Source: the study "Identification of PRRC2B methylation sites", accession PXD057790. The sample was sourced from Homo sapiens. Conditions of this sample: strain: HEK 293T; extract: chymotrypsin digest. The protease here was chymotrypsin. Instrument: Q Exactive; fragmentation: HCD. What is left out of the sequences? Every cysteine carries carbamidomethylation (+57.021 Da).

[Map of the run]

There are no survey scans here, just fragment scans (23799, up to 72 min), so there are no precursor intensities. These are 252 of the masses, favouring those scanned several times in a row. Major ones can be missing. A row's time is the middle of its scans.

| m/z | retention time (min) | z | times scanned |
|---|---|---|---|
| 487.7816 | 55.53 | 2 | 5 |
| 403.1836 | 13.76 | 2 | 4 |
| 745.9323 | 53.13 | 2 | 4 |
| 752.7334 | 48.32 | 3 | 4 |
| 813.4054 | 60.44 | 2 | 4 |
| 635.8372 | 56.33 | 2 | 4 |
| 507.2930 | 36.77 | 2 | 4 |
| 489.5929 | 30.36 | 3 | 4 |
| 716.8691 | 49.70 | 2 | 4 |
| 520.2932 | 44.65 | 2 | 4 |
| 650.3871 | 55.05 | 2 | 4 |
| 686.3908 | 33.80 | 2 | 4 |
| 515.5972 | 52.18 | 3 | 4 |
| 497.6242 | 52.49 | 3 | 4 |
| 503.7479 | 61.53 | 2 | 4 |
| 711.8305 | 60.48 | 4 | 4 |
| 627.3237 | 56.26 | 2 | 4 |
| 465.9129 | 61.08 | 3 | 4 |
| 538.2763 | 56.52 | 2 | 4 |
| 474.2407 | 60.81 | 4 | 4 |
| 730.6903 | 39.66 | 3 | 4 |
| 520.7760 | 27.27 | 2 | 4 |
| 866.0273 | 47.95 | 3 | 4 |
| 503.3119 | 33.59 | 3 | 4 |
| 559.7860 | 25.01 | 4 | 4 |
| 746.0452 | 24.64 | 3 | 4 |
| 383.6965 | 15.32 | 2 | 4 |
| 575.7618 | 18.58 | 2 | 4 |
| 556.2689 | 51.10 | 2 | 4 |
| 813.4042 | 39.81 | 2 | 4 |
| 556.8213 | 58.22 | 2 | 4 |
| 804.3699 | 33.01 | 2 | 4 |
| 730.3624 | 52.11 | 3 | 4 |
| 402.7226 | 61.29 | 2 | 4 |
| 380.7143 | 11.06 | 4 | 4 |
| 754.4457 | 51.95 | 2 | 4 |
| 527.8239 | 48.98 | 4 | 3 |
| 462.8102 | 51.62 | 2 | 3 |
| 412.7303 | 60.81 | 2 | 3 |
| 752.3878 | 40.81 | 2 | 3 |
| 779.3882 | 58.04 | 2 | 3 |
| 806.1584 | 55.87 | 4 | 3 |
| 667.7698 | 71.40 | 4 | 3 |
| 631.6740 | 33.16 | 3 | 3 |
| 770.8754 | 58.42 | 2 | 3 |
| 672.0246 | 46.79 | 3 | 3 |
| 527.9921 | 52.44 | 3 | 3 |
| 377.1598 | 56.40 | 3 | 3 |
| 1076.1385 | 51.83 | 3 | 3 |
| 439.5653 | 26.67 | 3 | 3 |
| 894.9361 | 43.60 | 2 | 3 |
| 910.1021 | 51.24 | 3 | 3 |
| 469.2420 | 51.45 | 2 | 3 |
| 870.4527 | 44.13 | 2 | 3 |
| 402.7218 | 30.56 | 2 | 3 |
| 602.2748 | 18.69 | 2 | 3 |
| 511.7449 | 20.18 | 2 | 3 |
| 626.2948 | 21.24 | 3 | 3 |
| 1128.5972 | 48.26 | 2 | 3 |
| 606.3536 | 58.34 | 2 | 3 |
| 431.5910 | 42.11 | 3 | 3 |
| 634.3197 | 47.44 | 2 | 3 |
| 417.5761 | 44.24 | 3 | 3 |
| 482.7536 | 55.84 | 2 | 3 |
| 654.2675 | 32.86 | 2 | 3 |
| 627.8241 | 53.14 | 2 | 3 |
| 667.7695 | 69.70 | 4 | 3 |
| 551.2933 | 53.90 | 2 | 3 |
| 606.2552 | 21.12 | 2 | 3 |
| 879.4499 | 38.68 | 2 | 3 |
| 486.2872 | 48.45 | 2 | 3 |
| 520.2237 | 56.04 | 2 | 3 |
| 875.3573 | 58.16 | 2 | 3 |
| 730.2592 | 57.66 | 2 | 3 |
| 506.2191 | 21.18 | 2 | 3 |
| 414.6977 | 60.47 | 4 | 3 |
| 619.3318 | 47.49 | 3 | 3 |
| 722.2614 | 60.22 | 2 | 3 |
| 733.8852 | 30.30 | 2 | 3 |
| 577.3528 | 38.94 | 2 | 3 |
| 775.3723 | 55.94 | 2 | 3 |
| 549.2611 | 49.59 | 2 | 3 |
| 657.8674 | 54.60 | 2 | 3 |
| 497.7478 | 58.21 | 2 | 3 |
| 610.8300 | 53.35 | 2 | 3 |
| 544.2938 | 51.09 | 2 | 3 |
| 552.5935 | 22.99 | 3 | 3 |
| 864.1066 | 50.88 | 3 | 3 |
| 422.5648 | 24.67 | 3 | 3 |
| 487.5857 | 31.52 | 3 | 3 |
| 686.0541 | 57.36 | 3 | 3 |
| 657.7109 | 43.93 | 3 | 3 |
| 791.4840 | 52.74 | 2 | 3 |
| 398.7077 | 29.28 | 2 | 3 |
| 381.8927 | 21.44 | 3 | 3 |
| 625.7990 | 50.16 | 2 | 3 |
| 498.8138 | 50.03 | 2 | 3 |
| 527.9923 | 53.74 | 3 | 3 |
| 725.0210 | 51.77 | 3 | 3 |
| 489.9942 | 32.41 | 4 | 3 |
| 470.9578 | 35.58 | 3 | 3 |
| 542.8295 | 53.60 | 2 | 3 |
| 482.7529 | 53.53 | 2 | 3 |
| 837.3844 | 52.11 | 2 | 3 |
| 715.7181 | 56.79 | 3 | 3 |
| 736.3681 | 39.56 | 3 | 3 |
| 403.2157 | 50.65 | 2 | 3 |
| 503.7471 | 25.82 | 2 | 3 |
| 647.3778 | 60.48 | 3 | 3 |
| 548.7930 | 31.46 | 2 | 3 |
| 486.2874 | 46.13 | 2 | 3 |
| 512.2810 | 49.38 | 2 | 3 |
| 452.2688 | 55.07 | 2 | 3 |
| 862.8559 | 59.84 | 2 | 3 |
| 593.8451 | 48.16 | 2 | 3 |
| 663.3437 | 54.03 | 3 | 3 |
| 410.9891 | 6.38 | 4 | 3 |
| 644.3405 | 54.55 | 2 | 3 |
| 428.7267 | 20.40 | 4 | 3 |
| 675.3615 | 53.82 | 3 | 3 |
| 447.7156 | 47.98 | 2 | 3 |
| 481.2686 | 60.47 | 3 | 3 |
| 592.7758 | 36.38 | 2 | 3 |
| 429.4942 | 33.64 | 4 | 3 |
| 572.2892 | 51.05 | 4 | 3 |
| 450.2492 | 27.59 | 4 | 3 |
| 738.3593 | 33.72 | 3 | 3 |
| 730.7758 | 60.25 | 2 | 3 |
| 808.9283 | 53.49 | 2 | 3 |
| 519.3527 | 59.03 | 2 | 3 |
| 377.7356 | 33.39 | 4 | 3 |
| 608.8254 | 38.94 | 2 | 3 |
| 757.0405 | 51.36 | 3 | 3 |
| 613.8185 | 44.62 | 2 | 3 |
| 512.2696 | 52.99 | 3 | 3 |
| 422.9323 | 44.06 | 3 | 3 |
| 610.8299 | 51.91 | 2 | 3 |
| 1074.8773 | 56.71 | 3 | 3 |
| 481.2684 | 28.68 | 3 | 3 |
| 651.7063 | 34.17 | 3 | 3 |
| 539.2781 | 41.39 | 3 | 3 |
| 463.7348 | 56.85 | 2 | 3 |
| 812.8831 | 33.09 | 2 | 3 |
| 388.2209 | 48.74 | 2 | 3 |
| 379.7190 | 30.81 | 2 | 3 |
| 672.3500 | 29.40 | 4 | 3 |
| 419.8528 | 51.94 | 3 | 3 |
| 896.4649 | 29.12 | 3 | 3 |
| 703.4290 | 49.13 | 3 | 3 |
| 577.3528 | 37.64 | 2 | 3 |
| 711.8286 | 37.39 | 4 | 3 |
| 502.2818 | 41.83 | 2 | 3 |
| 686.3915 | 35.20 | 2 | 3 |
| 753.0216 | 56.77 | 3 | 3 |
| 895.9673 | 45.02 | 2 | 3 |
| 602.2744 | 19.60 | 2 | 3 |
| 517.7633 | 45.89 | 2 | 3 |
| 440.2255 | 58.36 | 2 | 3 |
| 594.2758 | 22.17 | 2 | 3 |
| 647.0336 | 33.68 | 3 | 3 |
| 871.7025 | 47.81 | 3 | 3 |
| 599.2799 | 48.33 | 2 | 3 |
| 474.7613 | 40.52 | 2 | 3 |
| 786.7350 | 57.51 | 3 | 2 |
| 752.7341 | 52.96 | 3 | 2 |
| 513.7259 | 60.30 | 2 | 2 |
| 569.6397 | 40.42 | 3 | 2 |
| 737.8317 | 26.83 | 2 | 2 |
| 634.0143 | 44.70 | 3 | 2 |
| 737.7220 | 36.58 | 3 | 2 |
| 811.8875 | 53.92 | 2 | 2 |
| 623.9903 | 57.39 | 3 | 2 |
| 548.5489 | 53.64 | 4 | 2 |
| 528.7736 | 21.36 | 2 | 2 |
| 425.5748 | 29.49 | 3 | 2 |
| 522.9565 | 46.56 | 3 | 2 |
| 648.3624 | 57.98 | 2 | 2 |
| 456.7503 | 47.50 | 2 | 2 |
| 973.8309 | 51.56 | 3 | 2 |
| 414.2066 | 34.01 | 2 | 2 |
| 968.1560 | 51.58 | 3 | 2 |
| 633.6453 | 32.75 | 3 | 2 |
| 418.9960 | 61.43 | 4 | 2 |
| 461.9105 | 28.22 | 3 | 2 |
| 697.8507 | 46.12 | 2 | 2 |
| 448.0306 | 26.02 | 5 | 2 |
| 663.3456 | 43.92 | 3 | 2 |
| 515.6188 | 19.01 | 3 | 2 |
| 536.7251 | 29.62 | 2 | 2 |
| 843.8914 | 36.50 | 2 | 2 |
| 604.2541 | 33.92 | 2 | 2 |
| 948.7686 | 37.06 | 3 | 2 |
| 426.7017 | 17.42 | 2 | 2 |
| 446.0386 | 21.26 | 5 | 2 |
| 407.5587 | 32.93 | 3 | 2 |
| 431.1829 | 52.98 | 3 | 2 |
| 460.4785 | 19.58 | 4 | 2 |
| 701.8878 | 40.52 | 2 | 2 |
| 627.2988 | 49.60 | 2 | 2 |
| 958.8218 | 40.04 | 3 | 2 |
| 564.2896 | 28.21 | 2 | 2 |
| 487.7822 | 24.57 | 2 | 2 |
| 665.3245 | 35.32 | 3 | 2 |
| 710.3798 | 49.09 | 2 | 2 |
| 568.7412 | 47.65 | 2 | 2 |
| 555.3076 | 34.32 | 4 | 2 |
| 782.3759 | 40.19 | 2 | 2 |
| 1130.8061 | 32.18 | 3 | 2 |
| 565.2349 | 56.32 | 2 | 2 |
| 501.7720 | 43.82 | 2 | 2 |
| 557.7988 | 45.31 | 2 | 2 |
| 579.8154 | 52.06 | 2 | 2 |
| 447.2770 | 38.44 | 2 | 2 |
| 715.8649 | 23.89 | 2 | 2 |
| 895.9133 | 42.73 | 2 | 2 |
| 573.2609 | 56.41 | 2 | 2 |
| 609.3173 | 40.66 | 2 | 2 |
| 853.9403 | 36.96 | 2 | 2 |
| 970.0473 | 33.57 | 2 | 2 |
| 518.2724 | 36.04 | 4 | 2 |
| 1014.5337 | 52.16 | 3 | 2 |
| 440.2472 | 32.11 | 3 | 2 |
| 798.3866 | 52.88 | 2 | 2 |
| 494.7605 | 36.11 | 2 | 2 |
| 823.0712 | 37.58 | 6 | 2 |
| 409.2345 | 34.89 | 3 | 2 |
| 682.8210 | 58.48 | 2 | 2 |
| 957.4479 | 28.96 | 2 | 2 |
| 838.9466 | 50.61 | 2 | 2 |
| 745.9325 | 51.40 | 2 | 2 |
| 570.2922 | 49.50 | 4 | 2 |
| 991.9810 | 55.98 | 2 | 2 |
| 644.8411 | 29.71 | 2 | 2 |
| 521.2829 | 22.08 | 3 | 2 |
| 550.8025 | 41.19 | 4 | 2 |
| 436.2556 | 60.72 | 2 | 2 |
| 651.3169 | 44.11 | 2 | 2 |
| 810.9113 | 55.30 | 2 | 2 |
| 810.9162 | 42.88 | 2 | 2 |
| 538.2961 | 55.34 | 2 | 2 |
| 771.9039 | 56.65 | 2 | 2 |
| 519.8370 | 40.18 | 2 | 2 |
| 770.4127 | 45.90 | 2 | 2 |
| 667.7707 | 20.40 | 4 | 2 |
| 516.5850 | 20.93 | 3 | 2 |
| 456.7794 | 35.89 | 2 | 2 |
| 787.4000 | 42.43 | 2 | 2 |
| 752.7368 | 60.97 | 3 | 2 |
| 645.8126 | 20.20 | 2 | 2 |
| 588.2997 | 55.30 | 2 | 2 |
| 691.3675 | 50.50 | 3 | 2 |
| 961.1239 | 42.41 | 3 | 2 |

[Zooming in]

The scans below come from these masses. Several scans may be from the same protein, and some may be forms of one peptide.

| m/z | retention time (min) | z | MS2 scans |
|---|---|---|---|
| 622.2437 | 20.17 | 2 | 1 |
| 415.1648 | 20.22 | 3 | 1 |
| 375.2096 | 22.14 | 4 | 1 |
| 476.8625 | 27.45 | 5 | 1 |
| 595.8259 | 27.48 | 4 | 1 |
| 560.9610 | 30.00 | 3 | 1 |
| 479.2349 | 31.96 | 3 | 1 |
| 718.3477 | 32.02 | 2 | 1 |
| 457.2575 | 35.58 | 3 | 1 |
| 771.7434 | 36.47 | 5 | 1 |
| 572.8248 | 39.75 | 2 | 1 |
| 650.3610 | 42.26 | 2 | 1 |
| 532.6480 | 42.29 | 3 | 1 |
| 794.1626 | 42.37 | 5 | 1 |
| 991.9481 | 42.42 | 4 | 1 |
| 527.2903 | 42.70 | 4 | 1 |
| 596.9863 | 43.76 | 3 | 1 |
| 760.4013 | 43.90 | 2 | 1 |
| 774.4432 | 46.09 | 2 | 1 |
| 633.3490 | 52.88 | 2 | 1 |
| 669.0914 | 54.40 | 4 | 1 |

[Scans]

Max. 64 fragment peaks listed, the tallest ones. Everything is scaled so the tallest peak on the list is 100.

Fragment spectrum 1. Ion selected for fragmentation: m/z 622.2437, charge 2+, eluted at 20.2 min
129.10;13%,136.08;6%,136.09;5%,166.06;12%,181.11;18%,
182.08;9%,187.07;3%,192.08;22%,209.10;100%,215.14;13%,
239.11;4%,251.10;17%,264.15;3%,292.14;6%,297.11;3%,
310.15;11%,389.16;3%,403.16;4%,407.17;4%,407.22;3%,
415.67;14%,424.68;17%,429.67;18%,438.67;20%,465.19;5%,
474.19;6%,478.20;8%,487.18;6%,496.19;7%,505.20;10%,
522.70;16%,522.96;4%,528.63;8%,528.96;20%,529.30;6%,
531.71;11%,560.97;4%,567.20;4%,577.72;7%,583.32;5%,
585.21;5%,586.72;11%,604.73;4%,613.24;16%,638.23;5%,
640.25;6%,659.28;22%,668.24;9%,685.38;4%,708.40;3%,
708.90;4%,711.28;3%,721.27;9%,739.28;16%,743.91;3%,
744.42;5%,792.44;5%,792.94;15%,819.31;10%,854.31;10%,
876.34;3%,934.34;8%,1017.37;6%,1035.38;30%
Call: AHTDCPGHADY (99%)
Ion assignments:
immonium Y 136.08
a2 181.11
y1 182.08
internal-AD 187.07
b2 209.10
internal-HT 239.11
b3-H2O 292.14
y2 297.11
b3 310.15
b4-H2O 407.17
b8-H2O++ 429.67
b8++ 438.67
b9-H2O++ 465.19
b9++ 474.19
internal-PGHAD 478.20
y4 505.20
b10-H2O++ 522.70
b10++ 531.71
b5-H2O 567.20
y10-H2O++ 577.72
b5 585.21
y10++ 586.72
p-H2O++ 613.24
y6 659.28
a7 711.28
b7-H2O 721.27
b7 739.28
y7 819.31
b8 876.34
y8 934.34
y9-H2O 1017.37
y9 1035.38

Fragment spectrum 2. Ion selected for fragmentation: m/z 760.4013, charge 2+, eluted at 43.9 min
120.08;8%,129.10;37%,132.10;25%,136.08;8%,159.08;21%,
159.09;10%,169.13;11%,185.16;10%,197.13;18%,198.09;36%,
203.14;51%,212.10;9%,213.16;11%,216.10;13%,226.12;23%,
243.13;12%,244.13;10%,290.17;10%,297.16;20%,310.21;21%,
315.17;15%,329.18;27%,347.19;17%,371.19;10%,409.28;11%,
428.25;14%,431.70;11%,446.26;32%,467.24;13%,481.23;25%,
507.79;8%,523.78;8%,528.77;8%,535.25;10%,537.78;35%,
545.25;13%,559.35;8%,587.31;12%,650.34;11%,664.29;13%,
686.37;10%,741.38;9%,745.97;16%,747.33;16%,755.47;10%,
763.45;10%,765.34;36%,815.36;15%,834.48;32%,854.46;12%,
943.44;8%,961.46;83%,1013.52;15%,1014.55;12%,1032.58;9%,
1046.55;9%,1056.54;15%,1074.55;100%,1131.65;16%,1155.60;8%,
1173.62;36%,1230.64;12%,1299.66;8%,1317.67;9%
Call: GYKGEETPVIVGSAL (99%)
Ion assignments:
y1 132.10
immonium Y 136.08
internal-SA 159.08
internal-PV-CO 169.13
internal-VI-CO 185.16
internal-PV 197.13
internal-GSA-H2O 198.09
y2 203.14
internal-VI 213.16
internal-GSA 216.10
internal-VGS-H2O 226.12
internal-VGS 244.13
y3 290.17
internal-KGE-H2O 297.16
internal-PVI 310.21
internal-KGE 315.17
y4-H2O 329.18
y4 347.19
internal-PVIV 409.28
y5-H2O 428.25
b8++ 431.70
y5 446.26
b9++ 481.23
b10-H2O++ 528.77
b5 535.25
b10++ 537.78
y6 559.35
b11++ 587.31
b6 664.29
b7-H2O 747.33
y8 755.47
b7 765.34
b9-H2O 943.44
b9 961.46
a10 1046.55
b10-H2O 1056.54
b10 1074.55
b11-H2O 1155.60
b11 1173.62
b12 1230.64
b13-H2O 1299.66
b13 1317.67
Probably co-isolated: KGHVDILAPTVQEL, charge 2, m/z 760.43; its peaks: y6 686.37, b8 834.48, b10 1032.58, b11 1131.65

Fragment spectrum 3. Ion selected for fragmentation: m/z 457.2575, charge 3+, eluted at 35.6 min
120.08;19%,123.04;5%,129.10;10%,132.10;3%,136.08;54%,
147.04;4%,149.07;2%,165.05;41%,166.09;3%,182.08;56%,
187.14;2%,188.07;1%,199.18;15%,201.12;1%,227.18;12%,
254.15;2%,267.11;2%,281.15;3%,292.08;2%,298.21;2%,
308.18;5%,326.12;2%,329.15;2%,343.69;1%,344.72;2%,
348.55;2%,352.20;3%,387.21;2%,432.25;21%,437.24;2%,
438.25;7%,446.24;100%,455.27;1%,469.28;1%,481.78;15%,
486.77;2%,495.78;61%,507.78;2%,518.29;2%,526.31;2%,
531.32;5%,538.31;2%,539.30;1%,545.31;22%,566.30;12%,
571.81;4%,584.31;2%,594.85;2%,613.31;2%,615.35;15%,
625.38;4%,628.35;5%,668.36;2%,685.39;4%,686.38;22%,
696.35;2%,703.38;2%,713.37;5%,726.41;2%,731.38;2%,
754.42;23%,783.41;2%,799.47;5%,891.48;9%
Call: ARQIGVEHVVVY (99%)
Ion assignments:
immonium Y 136.08
y1 182.08
internal-EH 267.11
y2 281.15
internal-VVV 298.21
b8-H2O++ 437.24
b8++ 446.24
internal-RQIG 455.27
b9-H2O++ 486.77
b9++ 495.78
y9++ 507.78
b5 526.31
b10++ 545.31
y10++ 571.81
b11++ 594.85
b6 625.38
b7 754.42
b8 891.48

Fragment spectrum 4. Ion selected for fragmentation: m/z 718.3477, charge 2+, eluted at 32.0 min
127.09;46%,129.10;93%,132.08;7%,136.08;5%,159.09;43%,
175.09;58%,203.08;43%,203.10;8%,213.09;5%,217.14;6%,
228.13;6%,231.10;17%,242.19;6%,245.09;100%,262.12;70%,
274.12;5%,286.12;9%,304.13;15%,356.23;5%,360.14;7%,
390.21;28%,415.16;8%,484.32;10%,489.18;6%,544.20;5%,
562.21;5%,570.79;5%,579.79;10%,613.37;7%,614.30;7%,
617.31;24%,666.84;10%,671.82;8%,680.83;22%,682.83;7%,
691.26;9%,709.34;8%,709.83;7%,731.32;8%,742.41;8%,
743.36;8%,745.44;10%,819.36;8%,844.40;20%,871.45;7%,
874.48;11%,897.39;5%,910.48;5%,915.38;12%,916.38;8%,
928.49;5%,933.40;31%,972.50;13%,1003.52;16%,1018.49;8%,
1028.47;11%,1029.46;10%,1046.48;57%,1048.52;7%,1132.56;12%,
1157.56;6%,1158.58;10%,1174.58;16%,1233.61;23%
Call: AMTEEEKNIKWG (99%)
Ion assignments:
immonium W 159.09
a2 175.09
b2 203.08
internal-TE-CO 203.10
internal-TE-H2O 213.09
internal-NI 228.13
internal-TE 231.10
internal-IK 242.19
y2 262.12
b3-H2O 286.12
b3 304.13
internal-KNI 356.23
internal-TEE 360.14
y3 390.21
b4-H2O 415.16
internal-KNIK 484.32
internal-TEEE 489.18
b5-H2O 544.20
b5 562.21
y10++ 617.31
b11-H2O++ 671.82
b11++ 680.83
y11++ 682.83
b6 691.26
p-H2O++ 709.34
p-NH3++ 709.83
y6 745.44
b7 819.36
y7 874.48
b8-H2O 915.38
b8-NH3 916.38
b8 933.40
y8 1003.52
a9 1018.49
b9-H2O 1028.47
b9-NH3 1029.46
b9 1046.48
y9 1132.56
b10-NH3 1157.56
b10 1174.58
y10 1233.61

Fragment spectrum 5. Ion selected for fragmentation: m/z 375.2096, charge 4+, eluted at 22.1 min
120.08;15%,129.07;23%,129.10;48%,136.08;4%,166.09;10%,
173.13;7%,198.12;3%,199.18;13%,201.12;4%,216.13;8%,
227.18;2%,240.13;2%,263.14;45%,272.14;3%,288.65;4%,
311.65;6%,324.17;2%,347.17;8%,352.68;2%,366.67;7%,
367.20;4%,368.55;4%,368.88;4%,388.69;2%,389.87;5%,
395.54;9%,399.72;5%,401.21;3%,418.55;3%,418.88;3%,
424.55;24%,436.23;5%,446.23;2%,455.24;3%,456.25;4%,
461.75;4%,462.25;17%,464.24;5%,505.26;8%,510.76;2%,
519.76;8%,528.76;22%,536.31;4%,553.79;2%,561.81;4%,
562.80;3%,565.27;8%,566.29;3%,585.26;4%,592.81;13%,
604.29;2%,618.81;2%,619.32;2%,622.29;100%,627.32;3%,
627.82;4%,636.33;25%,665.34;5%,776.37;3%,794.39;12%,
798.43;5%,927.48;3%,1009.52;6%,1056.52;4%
Call: ILSKEEGGRHKPF (99%)
Ion assignments:
immonium F 120.08
y1 166.09
internal-LS-CO 173.13
internal-SK-H2O 198.12
a2 199.18
internal-LS 201.12
internal-SK 216.13
b2 227.18
y2 263.14
y10+++ 395.54
y7++ 399.72
y11+++ 424.55
y8-H2O++ 455.24
y12+++ 462.25
y8++ 464.24
y9-H2O++ 519.76
y9++ 528.76
y10++ 592.81
y11-H2O++ 627.32
y11-NH3++ 627.82
y11++ 636.33
y7 798.43
y8 927.48
y9 1056.52

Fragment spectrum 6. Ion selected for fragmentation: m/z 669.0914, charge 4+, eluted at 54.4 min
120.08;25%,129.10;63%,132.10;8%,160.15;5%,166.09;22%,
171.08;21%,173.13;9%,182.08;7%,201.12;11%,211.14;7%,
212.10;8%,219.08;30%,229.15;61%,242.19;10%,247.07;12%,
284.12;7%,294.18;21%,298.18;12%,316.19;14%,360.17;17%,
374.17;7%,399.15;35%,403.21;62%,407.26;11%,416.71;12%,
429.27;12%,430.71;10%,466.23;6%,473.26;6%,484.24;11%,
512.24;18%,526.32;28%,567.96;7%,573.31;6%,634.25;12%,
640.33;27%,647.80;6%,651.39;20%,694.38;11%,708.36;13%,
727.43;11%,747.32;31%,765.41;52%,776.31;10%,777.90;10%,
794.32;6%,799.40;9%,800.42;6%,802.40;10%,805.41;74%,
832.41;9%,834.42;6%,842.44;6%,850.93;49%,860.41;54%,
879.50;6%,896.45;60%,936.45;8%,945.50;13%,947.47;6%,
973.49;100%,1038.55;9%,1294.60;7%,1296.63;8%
Call: DMACRIILPPEKELAMPGEDLKF (99%)
Ion assignments:
immonium F 120.08
y1 166.09
internal-LP 211.14
a2 219.08
internal-LK 242.19
b2 247.07
internal-PGE 284.12
y2 294.18
b6++ 374.17
internal-PGED 399.15
y7++ 403.21
y3 407.26
b7++ 430.71
internal-PEKE 484.24
internal-PGEDL 512.24
b5 634.25
y22++++ 640.33
internal-PPEKEL 694.38
y6 708.36
b6 747.32
y14++ 802.40
y7 805.41
y15++ 850.93
b7 860.41
y8 936.45
a8 945.50
b8 973.49
b11 1296.63

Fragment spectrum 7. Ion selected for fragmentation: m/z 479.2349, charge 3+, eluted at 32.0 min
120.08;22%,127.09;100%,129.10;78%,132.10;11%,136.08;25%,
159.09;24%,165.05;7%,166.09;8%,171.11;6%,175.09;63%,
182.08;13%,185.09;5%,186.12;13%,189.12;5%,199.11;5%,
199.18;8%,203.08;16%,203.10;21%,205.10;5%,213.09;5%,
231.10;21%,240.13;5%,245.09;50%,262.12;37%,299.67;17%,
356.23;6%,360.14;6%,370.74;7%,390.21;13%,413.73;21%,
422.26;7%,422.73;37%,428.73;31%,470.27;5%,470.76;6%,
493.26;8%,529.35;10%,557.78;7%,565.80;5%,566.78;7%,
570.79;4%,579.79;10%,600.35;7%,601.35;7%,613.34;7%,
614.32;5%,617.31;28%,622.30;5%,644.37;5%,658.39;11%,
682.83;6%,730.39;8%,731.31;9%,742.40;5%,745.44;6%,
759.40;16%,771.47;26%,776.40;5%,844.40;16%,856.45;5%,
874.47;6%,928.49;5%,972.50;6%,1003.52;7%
The same neutral mass as scan 4, at another charge and at about the same time. The peaks in common include that scan's b2, y2, y3, y6, y7, y8, y10++ and y11++.
Call: AMTEEEKNIKWG (99%)
Ion assignments:
immonium W 159.09
a2 175.09
b2 203.08
y2 262.12
internal-KNI 356.23
internal-TEE 360.14
y3 390.21
y8-H2O++ 493.26
y9-H2O++ 557.78
y9++ 566.78
y10++ 617.31
y11++ 682.83
y6 745.44
y7 874.47
y8 1003.52

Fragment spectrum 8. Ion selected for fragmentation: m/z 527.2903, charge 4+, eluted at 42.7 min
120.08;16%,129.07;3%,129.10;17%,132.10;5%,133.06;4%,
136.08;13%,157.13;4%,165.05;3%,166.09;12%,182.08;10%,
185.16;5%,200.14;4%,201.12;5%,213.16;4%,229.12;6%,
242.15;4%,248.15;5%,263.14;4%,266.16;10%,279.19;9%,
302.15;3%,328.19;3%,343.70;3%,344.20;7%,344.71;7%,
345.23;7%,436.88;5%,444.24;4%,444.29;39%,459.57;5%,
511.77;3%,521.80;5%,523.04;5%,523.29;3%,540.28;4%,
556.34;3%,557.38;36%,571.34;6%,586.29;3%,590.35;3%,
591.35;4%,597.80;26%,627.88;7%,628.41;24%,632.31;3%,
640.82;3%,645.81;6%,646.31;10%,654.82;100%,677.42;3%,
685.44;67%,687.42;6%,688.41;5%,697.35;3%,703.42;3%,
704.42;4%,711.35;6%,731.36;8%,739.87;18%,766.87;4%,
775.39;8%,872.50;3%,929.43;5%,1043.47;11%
Call: HKSLERAEAGDNLGALVRGL (98%)
Ion assignments:
internal-AG 129.07
y1 132.10
internal-LV-CO 185.16
internal-SL 201.12
internal-LV 213.16
internal-LGA 242.15
b2-H2O 248.15
b2 266.16
y5++ 279.19
y3-NH3 328.19
y3 345.23
b12+++ 436.88
y4 444.29
b9++ 511.77
p-NH3++++ 523.04
p-NH3++++ isotope 523.29
b10++ 540.28
y5 557.38
b11++ 597.80
y6 628.41
b12-H2O++ 645.81
b12-NH3++ 646.31
b12++ 654.82
y7 685.44
b13++ 711.35
b14-NH3++ 731.36
b14++ 739.87
b15-NH3++ 766.87
b15++ 775.39

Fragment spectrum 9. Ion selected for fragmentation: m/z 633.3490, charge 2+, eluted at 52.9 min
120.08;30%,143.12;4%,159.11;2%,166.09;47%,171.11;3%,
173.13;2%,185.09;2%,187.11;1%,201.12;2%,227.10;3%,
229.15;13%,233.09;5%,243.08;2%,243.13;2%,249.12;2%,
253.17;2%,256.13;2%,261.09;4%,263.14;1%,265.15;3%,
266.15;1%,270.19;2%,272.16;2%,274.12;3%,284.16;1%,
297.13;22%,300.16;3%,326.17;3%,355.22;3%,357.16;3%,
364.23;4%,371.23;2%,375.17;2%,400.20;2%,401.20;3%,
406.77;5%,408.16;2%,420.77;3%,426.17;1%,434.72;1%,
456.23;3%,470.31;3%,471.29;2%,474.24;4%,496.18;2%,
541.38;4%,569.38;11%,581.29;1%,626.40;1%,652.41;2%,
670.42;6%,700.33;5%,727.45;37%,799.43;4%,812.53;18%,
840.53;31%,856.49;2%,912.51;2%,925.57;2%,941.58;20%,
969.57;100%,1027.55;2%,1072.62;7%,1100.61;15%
Call: IRTVVTGIEMF (99%)
Ion assignments:
immonium F 120.08
internal-GI-CO 143.12
y1 166.09
internal-GI 171.11
internal-TV-CO 173.13
internal-TV 201.12
internal-EM-CO 233.09
internal-EM-H2O 243.08
internal-IE 243.13
b2-NH3 253.17
internal-EM 261.09
b2 270.19
internal-TGI 272.16
y2 297.13
internal-GIE 300.16
b7-H2O++ 355.22
b7++ 364.23
internal-TGIE 401.20
y3-H2O 408.16
b8++ 420.77
y3 426.17
b4 470.31
a5 541.38
b5 569.38
b6-H2O 652.41
b6 670.42
b7 727.45
a8 812.53
b8 840.53
a9 941.58
b9 969.57
a10 1072.62
b10 1100.61

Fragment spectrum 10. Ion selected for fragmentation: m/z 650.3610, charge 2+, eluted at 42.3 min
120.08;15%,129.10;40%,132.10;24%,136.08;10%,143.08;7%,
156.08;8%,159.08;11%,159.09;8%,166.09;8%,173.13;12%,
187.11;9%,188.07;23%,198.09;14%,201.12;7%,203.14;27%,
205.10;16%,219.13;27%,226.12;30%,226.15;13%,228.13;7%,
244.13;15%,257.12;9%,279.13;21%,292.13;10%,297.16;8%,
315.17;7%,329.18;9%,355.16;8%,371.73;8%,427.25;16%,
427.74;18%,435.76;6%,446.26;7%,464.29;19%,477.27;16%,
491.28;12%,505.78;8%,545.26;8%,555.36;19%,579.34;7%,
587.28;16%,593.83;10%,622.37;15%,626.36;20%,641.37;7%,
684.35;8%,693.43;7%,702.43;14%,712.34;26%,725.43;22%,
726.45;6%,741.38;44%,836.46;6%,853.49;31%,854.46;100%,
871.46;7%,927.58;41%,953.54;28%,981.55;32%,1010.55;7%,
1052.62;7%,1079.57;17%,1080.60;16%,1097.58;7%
Relative to scan 2, the neutral mass is about 220.08 Da lighter. Shared peaks include scan 2's y1, y2 and y5. Moved by the same mass, divided by the ion's charge: that scan's b5 to 315.17 (b3 here), b7 to 545.26 (b5 here), b9 to 741.38 (b7 here), b10 to 854.46 (b8 here), b10++ to 427.74 (b8++ here).
Call: KGEETPVIVGSAL (99%)
Ion assignments:
y1 132.10
y2 203.14
internal-VGS-H2O 226.12
internal-VGS 244.13
b3-H2O 297.16
b3 315.17
y4-H2O 329.18
b8++ 427.74
y5 446.26
b9++ 477.27
b10++ 505.78
b5 545.26
b7 741.38
b8-H2O 836.46
b8 854.46
b9 953.54
b10 1010.55
b11-H2O 1079.57
b11 1097.58

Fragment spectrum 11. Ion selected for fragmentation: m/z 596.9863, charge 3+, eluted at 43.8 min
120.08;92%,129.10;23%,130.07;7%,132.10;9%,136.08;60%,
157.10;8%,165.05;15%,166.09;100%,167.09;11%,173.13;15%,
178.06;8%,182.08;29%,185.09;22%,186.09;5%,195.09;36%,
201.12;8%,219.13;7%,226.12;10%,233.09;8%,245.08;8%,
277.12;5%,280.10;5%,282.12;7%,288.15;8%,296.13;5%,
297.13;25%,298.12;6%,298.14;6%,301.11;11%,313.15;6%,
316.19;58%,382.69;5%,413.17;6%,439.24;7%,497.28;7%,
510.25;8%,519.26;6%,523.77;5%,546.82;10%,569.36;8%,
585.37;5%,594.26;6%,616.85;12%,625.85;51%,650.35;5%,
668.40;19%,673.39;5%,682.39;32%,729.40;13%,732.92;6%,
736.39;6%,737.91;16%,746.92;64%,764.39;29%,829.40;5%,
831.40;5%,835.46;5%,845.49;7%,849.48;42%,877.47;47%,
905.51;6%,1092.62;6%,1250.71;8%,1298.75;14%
Against scan 9, the neutral mass is about 523.25 Da heavier. Shared peaks include that scan's y1 and y2. Moved by the same mass, divided by the ion's charge: that scan's b5 to 1092.62 (b10 here), b7 to 1250.71 (b12 here), b7++ to 625.85 (b12++ here), b8++ to 682.39 (b13++ here).
Call: GHSKNIRTVVTGIEMF (99%)
Ion assignments:
immonium F 120.08
y1 166.09
a2 167.09
internal-TV-CO 173.13
b2 195.09
internal-TV 201.12
b3 282.12
y2 297.13
b8-NH3++ 439.24
b9++ 497.28
b10++ 546.82
b12-H2O++ 616.85
b12++ 625.85
b13-H2O++ 673.39
b13++ 682.39
b14-H2O++ 737.91
b14++ 746.92
b8-NH3 877.47
b10 1092.62
b12 1250.71

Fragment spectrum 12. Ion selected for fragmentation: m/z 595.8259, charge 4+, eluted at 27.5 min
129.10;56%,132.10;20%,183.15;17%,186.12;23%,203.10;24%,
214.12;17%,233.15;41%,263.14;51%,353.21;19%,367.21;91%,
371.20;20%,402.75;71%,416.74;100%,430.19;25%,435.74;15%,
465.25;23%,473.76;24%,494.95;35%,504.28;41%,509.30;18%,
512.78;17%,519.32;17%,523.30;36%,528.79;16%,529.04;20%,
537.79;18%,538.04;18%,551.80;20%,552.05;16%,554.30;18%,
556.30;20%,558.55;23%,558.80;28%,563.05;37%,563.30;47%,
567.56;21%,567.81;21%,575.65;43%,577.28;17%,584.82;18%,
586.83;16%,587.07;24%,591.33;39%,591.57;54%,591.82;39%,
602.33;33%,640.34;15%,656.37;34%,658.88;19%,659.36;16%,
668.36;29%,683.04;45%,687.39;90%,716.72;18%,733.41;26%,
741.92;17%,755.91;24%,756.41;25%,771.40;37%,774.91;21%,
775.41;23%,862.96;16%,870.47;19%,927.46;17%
Call: VRDKPHVNVGTIGHVDHGKTTL (99%)
Ion assignments:
y1 132.10
internal-GK 186.12
internal-TT 203.10
internal-VN 214.12
y2 233.15
b6++ 367.21
b3 371.20
b7++ 416.74
y8++ 435.74
b8-NH3++ 465.25
b8++ 473.76
b14+++ 504.28
y5 519.32
b9++ 523.30
b10++ 551.80
b16+++ 575.65
p-H2O++++ 591.33
p-NH3++++ 591.57
p-NH3++++ isotope 591.82
b11++ 602.33
b18+++ 640.34
y6 656.37
b12++ 658.88
y13++ 668.36
b19+++ 683.04
b13++ 687.39
b20+++ 716.72
b6 733.41
b14++ 755.91
b14++ isotope 756.41
y7 771.40
y15++ 774.91
y15++ isotope 775.41
b16++ 862.96
y8 870.47

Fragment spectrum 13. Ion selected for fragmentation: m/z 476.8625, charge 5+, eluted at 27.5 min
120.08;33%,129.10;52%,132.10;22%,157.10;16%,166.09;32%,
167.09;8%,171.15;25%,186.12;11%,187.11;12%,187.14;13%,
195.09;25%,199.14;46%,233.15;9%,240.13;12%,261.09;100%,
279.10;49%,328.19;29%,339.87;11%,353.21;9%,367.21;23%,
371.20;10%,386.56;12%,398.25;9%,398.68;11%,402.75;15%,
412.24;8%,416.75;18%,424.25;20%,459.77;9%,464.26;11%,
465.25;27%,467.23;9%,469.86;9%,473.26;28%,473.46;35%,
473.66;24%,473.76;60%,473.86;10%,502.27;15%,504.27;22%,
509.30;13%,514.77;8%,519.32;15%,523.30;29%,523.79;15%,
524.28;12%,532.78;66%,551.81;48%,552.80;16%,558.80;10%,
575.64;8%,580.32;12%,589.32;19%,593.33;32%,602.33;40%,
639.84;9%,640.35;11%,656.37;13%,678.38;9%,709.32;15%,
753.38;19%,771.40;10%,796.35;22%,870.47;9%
The same neutral mass as scan 12, in a different charge state and at about the same time. The peaks in common include that scan's b16+++, b18+++, y1, y2, y5, y6, y7 and y8.
Call: VRDKPHVNVGTIGHVDHGKTTL (99%)
Ion assignments:
b2-NH3++ 120.08
internal-VG-CO 129.10
y1 132.10
internal-VG 157.10
internal-GH-CO 167.09
internal-GK 186.12
internal-GH 195.09
y2 233.15
b6++ 367.21
b3 371.20
b7++ 416.75
b8-NH3++ 465.25
p-H2O^5 473.26
p-NH3^5 473.46
p-NH3^5 isotope 473.66
b8++ 473.76
p-NH3^5 2nd isotope 473.86
y9++ 504.27
y5 519.32
b9++ 523.30
y10++ 532.78
b10++ 551.81
b16+++ 575.64
y11-H2O++ 580.32
y11++ 589.32
b11-H2O++ 593.33
b11++ 602.33
y12++ 639.84
b18+++ 640.35
y6 656.37
b13-H2O++ 678.38
y7 771.40
y8 870.47

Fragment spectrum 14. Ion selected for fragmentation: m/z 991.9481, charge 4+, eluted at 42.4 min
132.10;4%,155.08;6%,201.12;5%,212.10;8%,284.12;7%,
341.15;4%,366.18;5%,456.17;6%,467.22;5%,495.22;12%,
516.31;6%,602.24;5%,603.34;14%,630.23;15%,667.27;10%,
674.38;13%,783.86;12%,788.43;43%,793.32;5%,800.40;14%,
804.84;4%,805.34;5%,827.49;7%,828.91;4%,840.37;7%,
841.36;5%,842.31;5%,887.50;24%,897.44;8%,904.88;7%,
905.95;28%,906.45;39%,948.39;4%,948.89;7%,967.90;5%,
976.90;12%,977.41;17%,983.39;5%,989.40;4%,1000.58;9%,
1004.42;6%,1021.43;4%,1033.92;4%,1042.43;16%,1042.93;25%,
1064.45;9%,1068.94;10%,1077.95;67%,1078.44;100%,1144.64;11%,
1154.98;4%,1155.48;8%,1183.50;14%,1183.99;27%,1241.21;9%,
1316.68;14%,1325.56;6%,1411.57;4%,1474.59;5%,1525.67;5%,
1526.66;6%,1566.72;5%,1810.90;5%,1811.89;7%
Call: SSSCAHPDHTKEAAEAESGMAPGGPGEGDGSLVNASRDLL (99%)
Ion assignments:
y1 132.10
internal-PG 155.08
internal-SL 201.12
internal-PGG 212.10
internal-PGE 284.12
internal-GPGE 341.15
internal-PGGPG 366.18
internal-PGEGD 456.17
internal-PGGPGE 495.22
y4 516.31
a6 602.24
y5 603.34
b6 630.23
y6 674.38
y7 788.43
y16++ 800.40
b15++ 804.84
b15++ isotope 805.34
y17++ 828.91
b16++ 840.37
b8 842.31
y8 887.50
y19-NH3++ 897.44
b17++ 904.88
y19++ 905.95
y19++ isotope 906.45
b18++ 948.39
b18++ isotope 948.89
b19-H2O++ 967.90
b19++ 976.90
b19++ isotope 977.41
y9 1000.58
b20-NH3++ 1033.92
b20++ 1042.43
b20++ isotope 1042.93
b21-H2O++ 1068.94
b21++ 1077.95
b21++ isotope 1078.44
y11 1144.64
b23++ 1154.98
b23++ isotope 1155.48
b24++ 1183.50
b24++ isotope 1183.99
y13 1316.68
b31-NH3++ 1474.59
y19 1810.90
y19 isotope 1811.89

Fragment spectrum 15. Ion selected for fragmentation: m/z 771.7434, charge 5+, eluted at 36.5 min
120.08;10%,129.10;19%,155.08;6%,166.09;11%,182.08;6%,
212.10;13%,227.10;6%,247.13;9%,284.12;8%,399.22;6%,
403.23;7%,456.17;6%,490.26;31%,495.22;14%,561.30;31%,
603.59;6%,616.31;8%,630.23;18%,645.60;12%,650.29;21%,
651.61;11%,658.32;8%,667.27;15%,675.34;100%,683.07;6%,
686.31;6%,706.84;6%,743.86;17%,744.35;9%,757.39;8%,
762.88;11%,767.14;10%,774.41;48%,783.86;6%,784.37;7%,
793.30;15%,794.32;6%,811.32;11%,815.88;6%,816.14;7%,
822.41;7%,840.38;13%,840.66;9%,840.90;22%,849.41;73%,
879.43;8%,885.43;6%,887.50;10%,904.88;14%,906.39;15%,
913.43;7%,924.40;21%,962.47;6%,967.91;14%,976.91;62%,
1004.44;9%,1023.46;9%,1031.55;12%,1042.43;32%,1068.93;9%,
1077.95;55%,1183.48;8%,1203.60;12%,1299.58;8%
Call: SSSCAHPDHTKEAAEAESGMAPGGPGEGDGSLVNASRDL with an M+3 precursor (90%)
Ion assignments:
internal-PG 155.08
internal-PGG 212.10
y2 247.13
internal-PGE 284.12
y3 403.23
internal-PGEGD 456.17
y4 490.26
internal-PGGPGE 495.22
y5 561.30
b17+++ 603.59
b6 630.23
b19+++ 651.61
y6-NH3 658.32
y6 675.34
y15++ 743.86
y7-NH3 757.39
y7 774.41
y18-NH3++ 840.90
y18++ 849.41
y8 887.50
b17++ 904.88
b19-H2O++ 967.91
b19++ 976.91
y10 1031.55
b20++ 1042.43
b21-H2O++ 1068.93
b21++ 1077.95
b24++ 1183.48
y12 1203.60

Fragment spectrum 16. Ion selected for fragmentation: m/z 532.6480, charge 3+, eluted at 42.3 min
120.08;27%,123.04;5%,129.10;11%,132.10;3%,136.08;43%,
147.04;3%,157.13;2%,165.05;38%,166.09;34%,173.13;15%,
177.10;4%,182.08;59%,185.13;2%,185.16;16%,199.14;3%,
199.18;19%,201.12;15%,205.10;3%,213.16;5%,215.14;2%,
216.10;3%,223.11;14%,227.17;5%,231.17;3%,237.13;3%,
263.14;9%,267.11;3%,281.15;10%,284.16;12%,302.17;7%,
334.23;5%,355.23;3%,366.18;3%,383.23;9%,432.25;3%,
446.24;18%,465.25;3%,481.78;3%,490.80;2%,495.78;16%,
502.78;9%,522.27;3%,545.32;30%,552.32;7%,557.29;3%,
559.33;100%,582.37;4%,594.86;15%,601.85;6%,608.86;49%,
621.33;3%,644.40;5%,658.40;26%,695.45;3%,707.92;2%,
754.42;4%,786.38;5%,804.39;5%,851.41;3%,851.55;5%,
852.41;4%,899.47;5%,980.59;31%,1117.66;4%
Against scan 3, the neutral mass is about 226.17 Da heavier. The peaks in common include scan 3's y1 and y2. Moved by the same mass, divided by the ion's charge: scan 3's b6 to 851.55 (b8 here), b7 to 980.59 (b9 here), b8 to 1117.66 (b10 here), b8++ to 559.33 (b10++ here), b9++ to 608.86 (b11++ here).
Call: LLARQIGVEHVVVY (99%)
Ion assignments:
immonium Y 136.08
internal-LA-CO 157.13
y1 182.08
internal-LA 185.13
internal-VV 199.14
a2 199.18
b2 227.17
internal-HV 237.13
y2-H2O 263.14
internal-EH 267.11
y2 281.15
internal-VEH 366.18
internal-VEHV 465.25
b9++ 490.80
b10++ 559.33
b5 582.37
b11++ 608.86
b12++ 658.40
b6 695.45
b13++ 707.92
b8 851.55
b9 980.59
b10 1117.66

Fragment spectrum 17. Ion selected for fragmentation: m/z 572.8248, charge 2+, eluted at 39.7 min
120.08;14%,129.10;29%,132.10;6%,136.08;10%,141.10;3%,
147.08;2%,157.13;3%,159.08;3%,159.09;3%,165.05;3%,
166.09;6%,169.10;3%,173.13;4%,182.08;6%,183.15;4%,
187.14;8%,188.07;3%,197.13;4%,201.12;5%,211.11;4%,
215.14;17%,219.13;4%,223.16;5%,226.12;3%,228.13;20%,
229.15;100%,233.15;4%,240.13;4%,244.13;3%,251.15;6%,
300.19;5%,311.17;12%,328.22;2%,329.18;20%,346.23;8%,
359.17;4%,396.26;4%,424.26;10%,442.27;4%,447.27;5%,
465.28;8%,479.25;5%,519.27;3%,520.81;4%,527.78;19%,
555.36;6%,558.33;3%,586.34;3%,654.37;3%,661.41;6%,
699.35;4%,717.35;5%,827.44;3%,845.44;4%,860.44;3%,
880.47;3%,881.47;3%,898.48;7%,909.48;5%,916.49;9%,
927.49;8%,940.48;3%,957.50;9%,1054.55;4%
Call: VKNMITGTAPL (90%)
Ion assignments:
y1 132.10
y2 229.15
y3 300.19
internal-NMI 359.17
b5 586.34
b8-H2O 827.44
b9-H2O 898.48
b9 916.49

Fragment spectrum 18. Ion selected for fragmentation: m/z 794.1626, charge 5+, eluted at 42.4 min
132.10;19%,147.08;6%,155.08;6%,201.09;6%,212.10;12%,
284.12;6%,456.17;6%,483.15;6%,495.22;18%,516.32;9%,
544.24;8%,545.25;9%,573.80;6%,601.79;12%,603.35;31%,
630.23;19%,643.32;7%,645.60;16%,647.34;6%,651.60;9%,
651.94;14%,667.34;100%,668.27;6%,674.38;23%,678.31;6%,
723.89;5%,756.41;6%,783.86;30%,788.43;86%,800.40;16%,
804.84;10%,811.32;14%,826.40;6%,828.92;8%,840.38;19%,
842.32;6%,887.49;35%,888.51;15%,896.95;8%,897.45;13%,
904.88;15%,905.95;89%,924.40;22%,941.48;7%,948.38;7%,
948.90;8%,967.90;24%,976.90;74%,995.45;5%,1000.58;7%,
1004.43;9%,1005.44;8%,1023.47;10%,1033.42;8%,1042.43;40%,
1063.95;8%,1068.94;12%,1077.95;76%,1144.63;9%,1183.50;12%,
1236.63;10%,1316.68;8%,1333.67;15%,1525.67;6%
Call: SSSCAHPDHTKEAAEAESGMAPGGPGEGDGSLVNASRDLL with an M+2 precursor (90%)
Ion assignments:
y1 132.10
a2 147.08
internal-PG 155.08
internal-EA 201.09
internal-PGG 212.10
internal-PGE 284.12
internal-PGEGD 456.17
internal-PGGPGE 495.22
y4 516.32
y5 603.35
b6 630.23
b19+++ 651.60
b19+++ isotope 651.94
y6 674.38
y7 788.43
y16++ 800.40
b15++ 804.84
y17++ 828.92
b8 842.32
y8 887.49
y19-H2O++ 896.95
y19-NH3++ 897.45
b17++ 904.88
y19++ 905.95
y20++ 941.48
b19-H2O++ 967.90
b19++ 976.90
y9 1000.58
b20-H2O++ 1033.42
b20++ 1042.43
b21-H2O++ 1068.94
b21++ 1077.95
y11 1144.63
b24++ 1183.50
y13 1316.68

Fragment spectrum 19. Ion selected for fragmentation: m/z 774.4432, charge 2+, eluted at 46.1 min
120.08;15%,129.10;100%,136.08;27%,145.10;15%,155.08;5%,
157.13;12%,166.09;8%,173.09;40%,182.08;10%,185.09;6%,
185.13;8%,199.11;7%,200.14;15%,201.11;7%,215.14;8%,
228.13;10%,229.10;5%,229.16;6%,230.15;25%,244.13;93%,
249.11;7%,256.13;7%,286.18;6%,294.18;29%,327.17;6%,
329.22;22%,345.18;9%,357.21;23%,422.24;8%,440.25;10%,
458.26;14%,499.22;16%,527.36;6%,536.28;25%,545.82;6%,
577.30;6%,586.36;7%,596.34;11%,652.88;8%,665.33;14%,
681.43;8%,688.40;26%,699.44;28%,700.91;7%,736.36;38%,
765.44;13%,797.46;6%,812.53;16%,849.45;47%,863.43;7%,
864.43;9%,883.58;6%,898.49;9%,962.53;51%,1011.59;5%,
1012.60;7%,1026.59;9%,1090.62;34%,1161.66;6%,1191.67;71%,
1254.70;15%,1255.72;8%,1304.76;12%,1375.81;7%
Call: TAAITKILAEGGGAKF (99%)
Ion assignments:
immonium F 120.08
a2 145.10
b2-H2O 155.08
internal-AI-CO 157.13
y1 166.09
b2 173.09
internal-AI 185.13
internal-AK 200.14
internal-IT 215.14
internal-TK 230.15
b3 244.13
internal-AIT 286.18
y2 294.18
a4 329.22
b4 357.21
y4 422.24
b5-H2O 440.25
b5 458.26
y6 536.28
y11++ 545.82
b6 586.36
y12++ 596.34
y13++ 652.88
y7 665.33
b7-H2O 681.43
y14++ 688.40
b7 699.44
y8 736.36
p-H2O++ 765.44
b8 812.53
y9 849.45
y10 962.53
b10 1012.60
y11 1090.62
y12 1191.67
b14 1254.70
y13 1304.76
y14 1375.81

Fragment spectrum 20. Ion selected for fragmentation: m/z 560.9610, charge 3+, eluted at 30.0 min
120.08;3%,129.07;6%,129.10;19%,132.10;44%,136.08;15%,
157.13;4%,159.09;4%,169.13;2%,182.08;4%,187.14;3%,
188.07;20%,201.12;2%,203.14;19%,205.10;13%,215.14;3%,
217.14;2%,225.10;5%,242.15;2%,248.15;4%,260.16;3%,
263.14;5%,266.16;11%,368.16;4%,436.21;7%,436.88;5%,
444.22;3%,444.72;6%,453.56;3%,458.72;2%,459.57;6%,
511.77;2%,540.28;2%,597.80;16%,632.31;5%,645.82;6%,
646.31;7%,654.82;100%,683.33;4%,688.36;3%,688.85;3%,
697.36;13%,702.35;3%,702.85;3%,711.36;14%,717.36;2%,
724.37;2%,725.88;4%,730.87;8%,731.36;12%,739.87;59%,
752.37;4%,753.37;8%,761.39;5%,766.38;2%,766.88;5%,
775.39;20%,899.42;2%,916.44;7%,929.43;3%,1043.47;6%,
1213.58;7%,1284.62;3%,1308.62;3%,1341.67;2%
Against scan 8, the neutral mass is about 425.27 Da lighter. Recurring here: that scan's b9++, b10++, b11++, b12++, b13++, b14++, b15++ and y1. Shifted by that mass: scan 8's y6 to 203.14 (y2 here), y7 to 260.16 (y3 here).
Call: HKSLERAEAGDNLGAL (98%)
Ion assignments:
internal-AG 129.07
y1 132.10
internal-SL 201.12
y2 203.14
y3-H2O 242.15
b2-H2O 248.15
y3 260.16
b2 266.16
b9++ 511.77
b10++ 540.28
b11++ 597.80
b12-H2O++ 645.82
b12-NH3++ 646.31
b12++ 654.82
b13-H2O++ 702.35
b13-NH3++ 702.85
b13++ 711.36
b14-H2O++ 730.87
b14-NH3++ 731.36
b14++ 739.87
b15-H2O++ 766.38
b15-NH3++ 766.88
b15++ 775.39
b12 1308.62

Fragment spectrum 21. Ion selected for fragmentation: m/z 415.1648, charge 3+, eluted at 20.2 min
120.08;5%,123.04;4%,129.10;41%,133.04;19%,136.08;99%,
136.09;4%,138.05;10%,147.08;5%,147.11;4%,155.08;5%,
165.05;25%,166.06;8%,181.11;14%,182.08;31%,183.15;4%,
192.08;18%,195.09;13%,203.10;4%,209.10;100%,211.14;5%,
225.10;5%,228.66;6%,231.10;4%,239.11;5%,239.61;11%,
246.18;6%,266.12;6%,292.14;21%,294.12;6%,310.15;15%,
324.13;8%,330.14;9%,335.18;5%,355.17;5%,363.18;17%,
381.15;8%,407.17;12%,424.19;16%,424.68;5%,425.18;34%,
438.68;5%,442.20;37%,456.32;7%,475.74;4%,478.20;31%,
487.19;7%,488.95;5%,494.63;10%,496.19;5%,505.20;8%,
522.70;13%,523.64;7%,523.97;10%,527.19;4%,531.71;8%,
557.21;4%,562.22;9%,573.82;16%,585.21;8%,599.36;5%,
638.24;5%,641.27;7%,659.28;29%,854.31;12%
Same neutral mass as scan 1, in a different charge state and at about the same time. Shared peaks include that scan's b2, b3, b5, b8++, b10++, y1, y4 and y6.
Call: AHTDCPGHADY (99%)
Ion assignments:
immonium C(cam) 133.04
immonium Y 136.08
internal-PG 155.08
a2 181.11
y1 182.08
internal-GH 195.09
b2 209.10
internal-HT 239.11
internal-GHA 266.12
b3-H2O 292.14
b3 310.15
internal-HAD 324.13
y6++ 330.14
internal-PGHA 363.18
internal-GHAD 381.15
b4-H2O 407.17
b4 425.18
b8++ 438.68
internal-PGHAD 478.20
y4 505.20
b10-H2O++ 522.70
b10++ 531.71
a5 557.21
y5 562.22
b5 585.21
y6-H2O 641.27
y6 659.28

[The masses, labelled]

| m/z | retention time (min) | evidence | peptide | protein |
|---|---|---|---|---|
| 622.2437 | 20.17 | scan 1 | AHTDCPGHADY | TUFM |
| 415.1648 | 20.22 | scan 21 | AHTDCPGHADY | TUFM |
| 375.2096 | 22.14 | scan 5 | ILSKEEGGRHKPF | TUFM |
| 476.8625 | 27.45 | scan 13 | VRDKPHVNVGTIGHVDHGKTTL | TUFM |
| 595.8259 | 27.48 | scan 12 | VRDKPHVNVGTIGHVDHGKTTL | TUFM |
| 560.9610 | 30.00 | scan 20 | HKSLERAEAGDNLGAL | TUFM |
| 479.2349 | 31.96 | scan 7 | AMTEEEKNIKWG | TUFM |
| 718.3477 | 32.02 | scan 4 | AMTEEEKNIKWG | TUFM |
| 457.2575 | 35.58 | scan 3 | ARQIGVEHVVVY | TUFM |
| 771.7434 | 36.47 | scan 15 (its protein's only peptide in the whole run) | SSSCAHPDHTKEAAEAESGMAPGGPGEGDGSLVNASRDL with an M+3 precursor | DHX30 (rests on one peptide) |
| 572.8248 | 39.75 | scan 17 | VKNMITGTAPL | TUFM |
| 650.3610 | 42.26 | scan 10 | KGEETPVIVGSAL | TUFM |
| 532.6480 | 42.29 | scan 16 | LLARQIGVEHVVVY | TUFM |
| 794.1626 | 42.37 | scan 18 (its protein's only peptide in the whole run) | SSSCAHPDHTKEAAEAESGMAPGGPGEGDGSLVNASRDLL with an M+2 precursor | DHX30 (rests on one peptide) |
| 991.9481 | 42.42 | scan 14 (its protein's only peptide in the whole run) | SSSCAHPDHTKEAAEAESGMAPGGPGEGDGSLVNASRDLL | DHX30 (rests on one peptide) |
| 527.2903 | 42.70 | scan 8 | HKSLERAEAGDNLGALVRGL | TUFM |
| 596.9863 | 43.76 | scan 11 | GHSKNIRTVVTGIEMF | TUFM |
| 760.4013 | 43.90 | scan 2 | GYKGEETPVIVGSAL | TUFM |
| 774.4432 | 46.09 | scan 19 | TAAITKILAEGGGAKF | TUFM |
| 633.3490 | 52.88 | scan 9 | IRTVVTGIEMF | TUFM |
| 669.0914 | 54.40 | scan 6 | DMACRIILPPEKELAMPGEDLKF | TUFM |

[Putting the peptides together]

- Scans 1, 2, 3, 4, 5, 6, 7, 8, 9, 10, 11, 12, 13, 16, 17, 19, 20 and 21: 15 peptides of Elongation factor Tu, mitochondrial (TUFM, P49411). These scans cover residues 55-92, 126-147, 169-182, 210-224, 297-332, 361-373, 387-409 and 444-455 of its 455 residues.
- Scans 14, 15 and 18: 2 peptides of Isoform 2 of ATP-dependent RNA helicase DHX30 (DHX30, Q7L2E3-2). These scans cover residues 36-75 of its 1222 residues.